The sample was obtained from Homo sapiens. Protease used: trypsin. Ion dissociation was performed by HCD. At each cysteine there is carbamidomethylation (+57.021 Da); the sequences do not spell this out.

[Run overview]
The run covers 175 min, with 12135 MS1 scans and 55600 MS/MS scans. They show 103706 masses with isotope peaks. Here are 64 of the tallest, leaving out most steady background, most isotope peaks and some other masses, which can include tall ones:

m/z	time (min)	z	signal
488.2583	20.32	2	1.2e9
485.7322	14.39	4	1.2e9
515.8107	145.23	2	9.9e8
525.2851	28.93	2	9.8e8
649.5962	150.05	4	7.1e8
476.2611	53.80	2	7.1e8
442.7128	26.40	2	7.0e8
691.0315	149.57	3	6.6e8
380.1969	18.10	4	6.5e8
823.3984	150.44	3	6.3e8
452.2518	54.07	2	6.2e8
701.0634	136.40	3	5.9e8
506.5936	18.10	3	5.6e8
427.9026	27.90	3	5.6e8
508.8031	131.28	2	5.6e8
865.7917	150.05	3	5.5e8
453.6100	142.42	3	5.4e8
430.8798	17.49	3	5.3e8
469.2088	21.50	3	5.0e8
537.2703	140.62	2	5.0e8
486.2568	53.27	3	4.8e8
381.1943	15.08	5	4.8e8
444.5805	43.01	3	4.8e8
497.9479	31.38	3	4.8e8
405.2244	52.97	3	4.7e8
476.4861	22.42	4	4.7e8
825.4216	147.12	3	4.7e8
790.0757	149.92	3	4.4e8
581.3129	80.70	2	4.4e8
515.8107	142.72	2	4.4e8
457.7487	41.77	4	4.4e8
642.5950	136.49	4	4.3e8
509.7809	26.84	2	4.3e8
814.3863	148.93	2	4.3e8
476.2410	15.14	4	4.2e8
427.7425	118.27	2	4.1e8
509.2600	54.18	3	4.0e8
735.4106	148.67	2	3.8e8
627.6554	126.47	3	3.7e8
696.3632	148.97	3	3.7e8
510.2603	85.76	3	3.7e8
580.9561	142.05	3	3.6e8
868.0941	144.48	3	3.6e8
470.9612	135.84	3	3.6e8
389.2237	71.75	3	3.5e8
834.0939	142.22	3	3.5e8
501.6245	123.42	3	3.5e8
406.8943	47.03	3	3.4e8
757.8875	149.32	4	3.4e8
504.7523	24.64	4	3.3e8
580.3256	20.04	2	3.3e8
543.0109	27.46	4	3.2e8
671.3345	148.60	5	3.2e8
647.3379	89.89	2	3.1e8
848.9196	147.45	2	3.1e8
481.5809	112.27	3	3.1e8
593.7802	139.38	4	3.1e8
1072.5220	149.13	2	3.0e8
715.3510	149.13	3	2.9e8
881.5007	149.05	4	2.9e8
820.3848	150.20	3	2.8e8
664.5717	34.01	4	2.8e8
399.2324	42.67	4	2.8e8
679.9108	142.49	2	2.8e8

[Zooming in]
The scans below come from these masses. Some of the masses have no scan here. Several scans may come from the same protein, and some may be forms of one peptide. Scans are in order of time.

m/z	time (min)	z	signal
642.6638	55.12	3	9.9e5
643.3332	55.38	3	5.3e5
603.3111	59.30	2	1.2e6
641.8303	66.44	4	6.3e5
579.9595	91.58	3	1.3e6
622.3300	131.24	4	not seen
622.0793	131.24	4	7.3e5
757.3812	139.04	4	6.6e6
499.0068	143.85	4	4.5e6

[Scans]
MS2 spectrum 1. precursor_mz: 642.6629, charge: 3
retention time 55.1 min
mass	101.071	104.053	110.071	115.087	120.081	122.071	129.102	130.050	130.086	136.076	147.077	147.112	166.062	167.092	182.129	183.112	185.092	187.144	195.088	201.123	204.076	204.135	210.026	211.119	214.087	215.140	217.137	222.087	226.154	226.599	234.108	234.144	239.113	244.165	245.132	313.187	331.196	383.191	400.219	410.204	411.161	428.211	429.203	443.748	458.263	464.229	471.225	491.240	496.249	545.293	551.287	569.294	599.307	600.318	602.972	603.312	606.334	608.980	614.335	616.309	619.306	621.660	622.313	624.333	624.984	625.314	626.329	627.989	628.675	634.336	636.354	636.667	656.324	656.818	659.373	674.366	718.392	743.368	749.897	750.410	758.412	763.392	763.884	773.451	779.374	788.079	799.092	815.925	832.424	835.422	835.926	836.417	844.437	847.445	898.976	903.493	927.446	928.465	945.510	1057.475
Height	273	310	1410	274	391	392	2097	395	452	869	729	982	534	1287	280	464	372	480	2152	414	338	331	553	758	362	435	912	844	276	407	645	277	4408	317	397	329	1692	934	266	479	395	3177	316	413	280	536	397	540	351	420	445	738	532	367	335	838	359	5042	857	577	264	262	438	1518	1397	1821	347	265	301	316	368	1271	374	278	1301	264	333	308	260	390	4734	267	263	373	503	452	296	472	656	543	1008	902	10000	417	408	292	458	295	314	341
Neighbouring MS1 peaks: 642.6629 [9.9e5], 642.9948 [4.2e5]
Top hit: THGDTRALELNQRLSSQ (near certain)
From: Superkiller complex protein 3 (SKIC3, Q6PGP7)
Annotated peaks:
| m/z | ion |
|---|---|
| 147.077 | y1+ +Q |
| 234.108 | y2+ +S |
| 832.424 | y7+ |
| 945.510 | y8+ +L |
| 758.412 | y13++ |
| 815.925 | y14++ +D |
| 844.437 | y15++ +G |
| 608.980 | y16+++ +H |
| 239.113 | b2+ +TH |
| 411.161 | b4+ +GD |
| 491.240 | b9++ |
| 130.050 | y1-NH3+ |
| 749.897 | y13-NH3++ |
| 835.926 | y15-NH3++ |
| 211.119 | a2+ |
| 101.071 | immonium Q |
| 110.071 | immonium H |

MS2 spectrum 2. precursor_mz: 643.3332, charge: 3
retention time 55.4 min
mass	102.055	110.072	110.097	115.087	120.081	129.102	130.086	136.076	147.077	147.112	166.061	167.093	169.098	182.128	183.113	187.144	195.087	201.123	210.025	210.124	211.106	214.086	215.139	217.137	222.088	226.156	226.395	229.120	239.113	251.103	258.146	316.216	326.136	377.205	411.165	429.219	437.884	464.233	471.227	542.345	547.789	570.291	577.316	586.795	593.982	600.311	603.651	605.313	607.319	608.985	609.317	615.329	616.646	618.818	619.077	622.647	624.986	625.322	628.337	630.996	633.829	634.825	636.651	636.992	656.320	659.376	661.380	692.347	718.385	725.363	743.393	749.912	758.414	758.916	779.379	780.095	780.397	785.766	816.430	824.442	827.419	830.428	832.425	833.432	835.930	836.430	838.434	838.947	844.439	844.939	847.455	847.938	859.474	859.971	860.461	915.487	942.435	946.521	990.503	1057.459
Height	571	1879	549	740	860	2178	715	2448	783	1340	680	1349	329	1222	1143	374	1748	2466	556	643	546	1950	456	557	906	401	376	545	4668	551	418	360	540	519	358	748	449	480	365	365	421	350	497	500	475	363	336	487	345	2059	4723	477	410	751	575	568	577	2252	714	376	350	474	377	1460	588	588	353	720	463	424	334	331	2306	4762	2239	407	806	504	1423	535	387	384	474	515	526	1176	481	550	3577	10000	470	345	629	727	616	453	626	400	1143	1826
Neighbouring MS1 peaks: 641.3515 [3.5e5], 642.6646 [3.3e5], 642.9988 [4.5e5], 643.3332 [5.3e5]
Top hit: THGDTRALELNQRLSSQ selected as M+2 (toss-up)
From: Superkiller complex protein 3 (SKIC3, Q6PGP7), if the peptide is right
Annotated peaks:
| m/z | ion |
|---|---|
| 147.077 | y1+ +Q |
| 718.385 | y6+ |
| 832.425 | y7+ +N |
| 758.414 | y13++ |
| 844.439 | y15++ +GD |
| 608.985 | y16+++ +H |
| 239.113 | b2+ +TH |
| 411.165 | b4+ +GD |
| 547.789 | b10++ |
| 749.912 | y13-NH3++ |
| 835.930 | y15-NH3++ |
| 838.434 | b15-NH3++ |
| 636.651 | precursor-H2O+++ |
| 636.992 | precursor-NH3+++ |
| 102.055 | immonium E |
| 110.072 | immonium H |
| 609.317 | y16+++ M+1 |
| 758.916 | y13++ M+1 |
| 833.432 | y7+ M+1 |
| 836.430 | y15-NH3++ M+1 |
| 844.939 | y15++ M+1 |

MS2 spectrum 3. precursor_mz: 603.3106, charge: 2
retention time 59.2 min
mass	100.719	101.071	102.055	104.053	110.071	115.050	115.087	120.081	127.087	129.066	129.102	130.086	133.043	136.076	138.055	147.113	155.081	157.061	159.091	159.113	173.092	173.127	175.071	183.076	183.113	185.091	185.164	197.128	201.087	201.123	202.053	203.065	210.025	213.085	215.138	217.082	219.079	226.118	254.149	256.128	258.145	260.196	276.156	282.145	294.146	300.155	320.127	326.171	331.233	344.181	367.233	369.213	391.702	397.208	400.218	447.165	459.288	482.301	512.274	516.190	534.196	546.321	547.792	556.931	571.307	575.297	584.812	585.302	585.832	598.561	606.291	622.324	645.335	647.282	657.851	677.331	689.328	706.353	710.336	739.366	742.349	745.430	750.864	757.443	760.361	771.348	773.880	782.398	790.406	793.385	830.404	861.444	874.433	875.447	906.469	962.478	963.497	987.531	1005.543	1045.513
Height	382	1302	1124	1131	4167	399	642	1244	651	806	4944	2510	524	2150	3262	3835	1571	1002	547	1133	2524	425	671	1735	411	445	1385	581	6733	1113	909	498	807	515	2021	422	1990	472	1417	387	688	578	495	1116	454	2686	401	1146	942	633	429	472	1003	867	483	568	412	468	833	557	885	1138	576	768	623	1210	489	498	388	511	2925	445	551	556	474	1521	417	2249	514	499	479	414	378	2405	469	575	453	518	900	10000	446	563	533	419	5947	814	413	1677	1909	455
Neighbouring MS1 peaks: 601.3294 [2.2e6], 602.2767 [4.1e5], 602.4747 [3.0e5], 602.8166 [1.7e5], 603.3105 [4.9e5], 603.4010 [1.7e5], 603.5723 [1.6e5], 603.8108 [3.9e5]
Top hit: EAVLSCSQALK (near certain)
From: Superkiller complex protein 3 (SKIC3, Q6PGP7)
Annotated peaks:
| m/z | ion |
|---|---|
| 147.113 | y1+ +K |
| 260.196 | y2+ +L |
| 331.233 | y3+ +A |
| 459.288 | y4+ +Q |
| 546.321 | y5+ +S |
| 706.353 | y6+ +C |
| 793.385 | y7+ +S |
| 906.469 | y8+ +L |
| 1005.543 | y9+ +V |
| 201.087 | b2+ +EA |
| 300.155 | b3+ +V |
| 129.102 | y1-H2O+ |
| 130.086 | y1-NH3+ |
| 689.328 | y6-NH3+ |
| 987.531 | y9-H2O+ |
| 183.076 | b2-H2O+ |
| 282.145 | b3-H2O+ |
| 102.055 | a1+ |
| 173.092 | a2+ |
| 400.218 | internal-SQAL |
| 447.165 | internal-CSQA |
| 101.071 | immonium Q |
| 133.043 | immonium C(cam) |

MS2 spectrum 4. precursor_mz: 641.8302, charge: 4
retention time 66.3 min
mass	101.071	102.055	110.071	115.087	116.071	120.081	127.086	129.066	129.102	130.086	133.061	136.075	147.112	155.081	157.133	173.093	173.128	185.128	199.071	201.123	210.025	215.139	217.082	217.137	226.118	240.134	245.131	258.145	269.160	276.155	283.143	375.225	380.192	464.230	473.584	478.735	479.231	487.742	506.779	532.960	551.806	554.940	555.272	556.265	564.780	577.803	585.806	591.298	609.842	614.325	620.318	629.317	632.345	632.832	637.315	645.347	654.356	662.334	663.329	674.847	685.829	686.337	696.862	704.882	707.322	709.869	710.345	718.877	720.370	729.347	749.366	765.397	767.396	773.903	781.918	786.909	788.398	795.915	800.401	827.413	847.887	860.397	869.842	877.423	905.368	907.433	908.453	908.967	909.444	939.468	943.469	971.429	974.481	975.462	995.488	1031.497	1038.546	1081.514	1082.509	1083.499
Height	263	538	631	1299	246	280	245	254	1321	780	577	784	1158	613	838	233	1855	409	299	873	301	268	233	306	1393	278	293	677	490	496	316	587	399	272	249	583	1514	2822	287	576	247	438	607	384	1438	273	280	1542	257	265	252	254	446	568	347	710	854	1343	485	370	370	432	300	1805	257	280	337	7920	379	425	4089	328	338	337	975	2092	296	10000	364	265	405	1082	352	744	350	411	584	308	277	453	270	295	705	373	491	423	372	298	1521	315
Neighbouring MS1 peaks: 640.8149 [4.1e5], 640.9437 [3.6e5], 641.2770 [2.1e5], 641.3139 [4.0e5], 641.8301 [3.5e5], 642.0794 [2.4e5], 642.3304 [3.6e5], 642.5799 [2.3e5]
Top hit: LELSRREQPPTEPGPQSASEVEK (near certain)
From: Opioid growth factor receptor (OGFR, Q9NZT2)
Annotated peaks:
| m/z | ion |
|---|---|
| 147.112 | y1+ +K |
| 276.155 | y2+ +E |
| 375.225 | y3+ +V |
| 591.298 | y5+ +SE |
| 662.334 | y6+ +A |
| 749.366 | y7+ +S |
| 877.423 | y8+ +Q |
| 974.481 | y9+ +P |
| 487.742 | y9++ |
| 1031.497 | y10+ +G |
| 564.780 | y11++ +P |
| 506.779 | b8++ |
| 654.356 | b11++ +PPT |
| 718.877 | b12++ +E |
| 767.396 | b13++ +P |
| 795.915 | b14++ +G |
| 129.102 | y1-H2O+ |
| 130.086 | y1-NH3+ |
| 258.145 | y2-H2O+ |
| 860.397 | y8-NH3+ |
| 478.735 | y9-H2O++ |
| 479.231 | y9-NH3++ |
| 556.265 | y11-NH3++ |
| 645.347 | b11-H2O++ |
| 709.869 | b12-H2O++ |
| 786.909 | b14-H2O++ |
| 943.469 | b17-NH3++ |
| 215.139 | a2+ |
| 127.086 | internal-PG-CO |
| 155.081 | internal-PG |
| 173.128 | internal-LS-CO |
| 199.071 | internal-SE-H2O |
| 201.123 | internal-LS |
| 217.082 | internal-SE |
| 226.118 | internal-QP |
| 380.192 | internal-PGPQ |
| 101.071 | immonium Q |
| 102.055 | immonium E |

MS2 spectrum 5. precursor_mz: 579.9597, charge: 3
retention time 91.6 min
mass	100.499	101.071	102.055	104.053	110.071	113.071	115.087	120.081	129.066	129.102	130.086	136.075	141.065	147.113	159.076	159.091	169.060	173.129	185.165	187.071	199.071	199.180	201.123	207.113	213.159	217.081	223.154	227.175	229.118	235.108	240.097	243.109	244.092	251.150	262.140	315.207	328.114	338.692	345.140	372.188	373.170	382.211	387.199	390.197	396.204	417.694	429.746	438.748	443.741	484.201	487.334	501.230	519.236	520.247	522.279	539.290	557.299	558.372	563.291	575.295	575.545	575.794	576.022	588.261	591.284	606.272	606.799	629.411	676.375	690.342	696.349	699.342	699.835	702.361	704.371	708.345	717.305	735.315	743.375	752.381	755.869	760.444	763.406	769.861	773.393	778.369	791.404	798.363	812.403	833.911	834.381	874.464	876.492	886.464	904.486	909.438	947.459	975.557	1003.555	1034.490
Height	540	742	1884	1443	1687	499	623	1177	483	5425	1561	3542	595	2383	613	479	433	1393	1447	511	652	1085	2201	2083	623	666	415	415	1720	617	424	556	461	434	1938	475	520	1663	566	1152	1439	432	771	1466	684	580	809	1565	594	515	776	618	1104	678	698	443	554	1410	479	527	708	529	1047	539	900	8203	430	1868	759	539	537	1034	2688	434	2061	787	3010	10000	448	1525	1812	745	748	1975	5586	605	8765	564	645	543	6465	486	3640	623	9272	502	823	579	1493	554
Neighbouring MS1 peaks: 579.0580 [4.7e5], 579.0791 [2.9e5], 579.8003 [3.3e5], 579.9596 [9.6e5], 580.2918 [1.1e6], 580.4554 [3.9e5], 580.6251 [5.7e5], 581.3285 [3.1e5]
Top hit: AYERALSIVESEQDK (near certain)
From: Superkiller complex protein 3 (SKIC3, Q6PGP7)
Annotated peaks:
| m/z | ion |
|---|---|
| 147.113 | y1+ +K |
| 262.140 | y2+ +D |
| 390.197 | y3+ +Q |
| 519.236 | y4+ +E |
| 606.272 | y5+ +S |
| 735.315 | y6+ +E |
| 834.381 | y7+ +V |
| 417.694 | y7++ |
| 947.459 | y8+ +I |
| 1034.490 | y9+ +S |
| 752.381 | y13++ |
| 833.911 | y14++ +Y |
| 235.108 | b2+ +AY |
| 520.247 | b4+ +ER |
| 591.284 | b5+ +A |
| 704.371 | b6+ +L |
| 791.404 | b7+ +S |
| 396.204 | b7++ |
| 904.486 | b8+ +I |
| 1003.555 | b9+ +V |
| 129.102 | y1-H2O+ |
| 130.086 | y1-NH3+ |
| 372.188 | y3-H2O+ |
| 373.170 | y3-NH3+ |
| 501.230 | y4-H2O+ |
| 588.261 | y5-H2O+ |
| 717.305 | y6-H2O+ |
| 743.375 | y13-H2O++ |
| 773.393 | b7-H2O+ |
| 387.199 | b7-H2O++ |
| 886.464 | b8-H2O+ |
| 443.741 | b8-H2O++ |
| 207.113 | a2+ |
| 563.291 | a5+ |
| 676.375 | a6+ |
| 763.406 | a7+ |
| 876.492 | a8+ |
| 975.557 | a9+ |
| 173.129 | internal-LS-CO |
| 185.165 | internal-IV-CO |
| 199.071 | internal-ES-H2O |
| 201.123 | internal-LS |
| 213.159 | internal-IV |
| 217.081 | internal-ES |
| 229.118 | internal-VE |
| 244.092 | internal-QD |
| 345.140 | internal-SEQ |
| 101.071 | immonium Q |
| 102.055 | immonium E |
| 136.075 | immonium Y |

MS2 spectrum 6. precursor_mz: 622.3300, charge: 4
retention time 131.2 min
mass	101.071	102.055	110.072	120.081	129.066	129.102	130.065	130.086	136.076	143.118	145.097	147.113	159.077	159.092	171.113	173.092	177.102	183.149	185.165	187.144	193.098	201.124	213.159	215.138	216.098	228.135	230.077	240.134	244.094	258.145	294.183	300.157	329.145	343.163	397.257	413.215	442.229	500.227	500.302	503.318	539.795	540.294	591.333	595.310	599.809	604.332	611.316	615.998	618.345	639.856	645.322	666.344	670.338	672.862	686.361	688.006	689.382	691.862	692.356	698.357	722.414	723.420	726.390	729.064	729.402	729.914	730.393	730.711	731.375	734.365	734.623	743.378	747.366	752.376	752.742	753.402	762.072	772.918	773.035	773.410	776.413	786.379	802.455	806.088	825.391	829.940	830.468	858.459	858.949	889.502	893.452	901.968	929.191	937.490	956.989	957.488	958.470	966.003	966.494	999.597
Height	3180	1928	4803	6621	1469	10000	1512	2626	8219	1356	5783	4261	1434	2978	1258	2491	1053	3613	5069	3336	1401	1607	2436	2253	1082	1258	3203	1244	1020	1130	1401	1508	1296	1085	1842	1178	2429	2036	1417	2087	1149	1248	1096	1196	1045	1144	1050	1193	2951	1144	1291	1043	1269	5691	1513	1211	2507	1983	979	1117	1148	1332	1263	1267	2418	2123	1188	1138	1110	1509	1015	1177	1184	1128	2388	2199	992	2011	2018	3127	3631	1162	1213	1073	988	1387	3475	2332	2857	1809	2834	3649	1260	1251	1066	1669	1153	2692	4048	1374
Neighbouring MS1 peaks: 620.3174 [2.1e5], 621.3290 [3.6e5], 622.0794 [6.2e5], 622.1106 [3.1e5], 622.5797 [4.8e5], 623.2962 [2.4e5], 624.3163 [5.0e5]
Top hit: IVDNLGASGNSLYQRNLCLHLK selected as M+1 (near certain)
From: Superkiller complex protein 3 (SKIC3, Q6PGP7)
Annotated peaks:
| m/z | ion |
|---|---|
| 147.113 | y1+ +K |
| 397.257 | y3+ +HL |
| 591.333 | y9++ |
| 672.862 | y10++ +Y |
| 729.402 | y11++ +L |
| 772.918 | y12++ +S |
| 829.940 | y13++ +N |
| 858.459 | y14++ +G |
| 901.968 | y15++ +S |
| 937.490 | y16++ +A |
| 966.003 | y17++ +G |
| 213.159 | b2+ +IV |
| 442.229 | b4+ +DN |
| 129.102 | y1-H2O+ |
| 130.086 | y1-NH3+ |
| 893.452 | y15-NH3++ |
| 956.989 | y17-H2O++ |
| 957.488 | y17-NH3++ |
| 595.310 | b6-NH3+ |
| 666.344 | b7-NH3+ |
| 786.379 | b15-NH3++ |
| 185.165 | a2+ |
| 216.098 | internal-GAS |
| 329.145 | internal-VDN |
| 343.163 | internal-DNL |
| 101.071 | immonium Q |
| 110.072 | immonium H |
| 136.076 | immonium Y |

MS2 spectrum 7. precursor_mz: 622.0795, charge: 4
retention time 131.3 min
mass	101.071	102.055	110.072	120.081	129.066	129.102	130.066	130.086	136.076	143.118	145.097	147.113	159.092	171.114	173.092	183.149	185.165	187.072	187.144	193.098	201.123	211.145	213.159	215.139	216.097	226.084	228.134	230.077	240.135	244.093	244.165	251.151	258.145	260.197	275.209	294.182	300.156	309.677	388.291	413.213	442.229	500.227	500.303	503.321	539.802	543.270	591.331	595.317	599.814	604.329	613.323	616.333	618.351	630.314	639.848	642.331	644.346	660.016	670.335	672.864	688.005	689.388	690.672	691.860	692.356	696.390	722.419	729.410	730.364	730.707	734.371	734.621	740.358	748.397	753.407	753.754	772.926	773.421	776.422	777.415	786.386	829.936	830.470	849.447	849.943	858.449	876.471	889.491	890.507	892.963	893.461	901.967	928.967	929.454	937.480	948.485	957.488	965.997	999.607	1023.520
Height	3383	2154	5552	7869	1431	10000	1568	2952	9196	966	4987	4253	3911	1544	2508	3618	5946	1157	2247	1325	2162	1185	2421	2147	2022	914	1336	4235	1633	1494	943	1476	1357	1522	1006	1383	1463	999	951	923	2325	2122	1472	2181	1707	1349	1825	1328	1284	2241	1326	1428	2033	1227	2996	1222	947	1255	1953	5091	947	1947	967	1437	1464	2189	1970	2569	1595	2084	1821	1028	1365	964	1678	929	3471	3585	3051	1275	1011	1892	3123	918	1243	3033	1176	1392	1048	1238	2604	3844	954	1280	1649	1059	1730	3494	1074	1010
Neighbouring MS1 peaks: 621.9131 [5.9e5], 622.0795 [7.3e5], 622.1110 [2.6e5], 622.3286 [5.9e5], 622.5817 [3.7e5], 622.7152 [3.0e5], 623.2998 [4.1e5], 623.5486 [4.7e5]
Top hit: IVDNLGASGNSLYQRNLCLHLK (near certain)
From: Superkiller complex protein 3 (SKIC3, Q6PGP7)
Annotated peaks:
| m/z | ion |
|---|---|
| 147.113 | y1+ +K |
| 260.197 | y2+ +L |
| 591.331 | y9++ |
| 672.864 | y10++ +Y |
| 729.410 | y11++ +L |
| 772.926 | y12++ +S |
| 829.936 | y13++ +N |
| 858.449 | y14++ +G |
| 901.967 | y15++ +S |
| 937.480 | y16++ +A |
| 965.997 | y17++ +G |
| 213.159 | b2+ +IV |
| 442.229 | b4+ +DN |
| 129.102 | y1-H2O+ |
| 130.086 | y1-NH3+ |
| 849.447 | y14-H2O++ |
| 849.943 | y14-NH3++ |
| 892.963 | y15-H2O++ |
| 893.461 | y15-NH3++ |
| 928.967 | y16-NH3++ |
| 957.488 | y17-NH3++ |
| 786.386 | b15-NH3++ |
| 185.165 | a2+ |
| 216.097 | internal-GAS |
| 101.071 | immonium Q |
| 110.072 | immonium H |
| 136.076 | immonium Y |
| 773.421 | y12++ M+1 |

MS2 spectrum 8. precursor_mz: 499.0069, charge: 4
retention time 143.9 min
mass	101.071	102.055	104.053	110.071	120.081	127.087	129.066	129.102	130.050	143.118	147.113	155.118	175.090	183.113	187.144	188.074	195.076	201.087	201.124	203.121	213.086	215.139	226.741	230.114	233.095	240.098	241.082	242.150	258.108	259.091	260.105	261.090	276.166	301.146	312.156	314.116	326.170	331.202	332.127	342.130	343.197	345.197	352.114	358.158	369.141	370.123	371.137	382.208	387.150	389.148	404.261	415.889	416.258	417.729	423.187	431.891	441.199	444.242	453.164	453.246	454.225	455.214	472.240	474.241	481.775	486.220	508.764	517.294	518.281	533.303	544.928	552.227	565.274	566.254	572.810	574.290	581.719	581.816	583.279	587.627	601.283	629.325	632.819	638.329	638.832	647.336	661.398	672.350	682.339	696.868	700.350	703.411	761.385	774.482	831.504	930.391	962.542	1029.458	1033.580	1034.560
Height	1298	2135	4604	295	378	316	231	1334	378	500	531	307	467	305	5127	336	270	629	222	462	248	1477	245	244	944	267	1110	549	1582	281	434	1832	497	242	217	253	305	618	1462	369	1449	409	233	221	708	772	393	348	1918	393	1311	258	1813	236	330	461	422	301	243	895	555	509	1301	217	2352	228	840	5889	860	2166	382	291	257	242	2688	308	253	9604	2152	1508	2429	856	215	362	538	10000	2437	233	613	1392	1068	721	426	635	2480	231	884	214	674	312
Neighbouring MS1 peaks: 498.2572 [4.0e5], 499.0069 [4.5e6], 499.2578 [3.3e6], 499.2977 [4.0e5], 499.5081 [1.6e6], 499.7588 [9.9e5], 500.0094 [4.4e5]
Top hit: TLQEEVMEAMGIKETRK (near certain)
From: Large ribosomal subunit protein uL24m (MRPL24, Q96A35)
Annotated peaks:
| m/z | ion |
|---|---|
| 147.113 | y1+ +K |
| 404.261 | y3+ +TR |
| 533.303 | y4+ +E |
| 661.398 | y5+ +K |
| 331.202 | y5++ |
| 774.482 | y6+ +I |
| 831.504 | y7+ +G |
| 416.258 | y7++ |
| 962.542 | y8+ +M |
| 481.775 | y8++ |
| 1033.580 | y9+ +A |
| 517.294 | y9++ |
| 345.197 | y9+++ |
| 581.816 | y10++ +E |
| 647.336 | y11++ +M |
| 431.891 | y11+++ |
| 696.868 | y12++ +V |
| 761.385 | y13++ +E |
| 215.139 | b2+ +TL |
| 343.197 | b3+ +Q |
| 472.240 | b4+ +E |
| 601.283 | b5+ +E |
| 700.350 | b6+ +V |
| 129.102 | y1-H2O+ |
| 572.810 | y10-H2O++ |
| 638.329 | y11-H2O++ |
| 326.170 | b3-NH3+ |
| 454.225 | b4-H2O+ |
| 455.214 | b4-NH3+ |
| 682.339 | b6-H2O+ |
| 187.144 | a2+ |
| 444.242 | a4+ |
| 201.087 | internal-EA |
| 230.114 | internal-QE-CO |
| 233.095 | internal-ME-CO |
| 240.098 | internal-QE-H2O |
| 241.082 | internal-EE-H2O |
| 242.150 | internal-LQ |
| 258.108 | internal-QE |
| 259.091 | internal-EE |
| 260.105 | internal-AMG |
| 261.090 | internal-ME |
| 314.116 | internal-MEA-H2O |
| 332.127 | internal-MEA |
| 358.158 | internal-EEV |
| 369.141 | internal-QEE-H2O |
| 387.150 | internal-QEE |
| 389.148 | internal-EAMG |
| 486.220 | internal-QEEV |
| 101.071 | immonium Q |
| 102.055 | immonium E |
| 104.053 | immonium M |
| 638.832 | y11-H2O++ M+1 |

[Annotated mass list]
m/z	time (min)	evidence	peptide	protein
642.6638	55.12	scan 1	THGDTRALELNQRLSSQ	SKIC3
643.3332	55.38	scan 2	THGDTRALELNQRLSSQ selected as M+2 (only a guess)	SKIC3, if the peptide is right
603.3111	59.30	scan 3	EAVLSCSQALK	SKIC3
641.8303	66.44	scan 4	LELSRREQPPTEPGPQSASEVEK	OGFR
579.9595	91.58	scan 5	AYERALSIVESEQDK	SKIC3
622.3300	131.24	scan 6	IVDNLGASGNSLYQRNLCLHLK selected as M+1	SKIC3
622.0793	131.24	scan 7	IVDNLGASGNSLYQRNLCLHLK	SKIC3
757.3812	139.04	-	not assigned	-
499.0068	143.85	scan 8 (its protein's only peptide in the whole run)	TLQEEVMEAMGIKETRK	MRPL24 (rests on one peptide)

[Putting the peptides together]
- Scans 1, 3, 5, 6 and 7: 4 peptides of Superkiller complex protein 3 (SKIC3, Q6PGP7). These scans cover residues 324-356, 1073-1087 and 1548-1564 of its 1564 residues. Scan 2 may belong here too.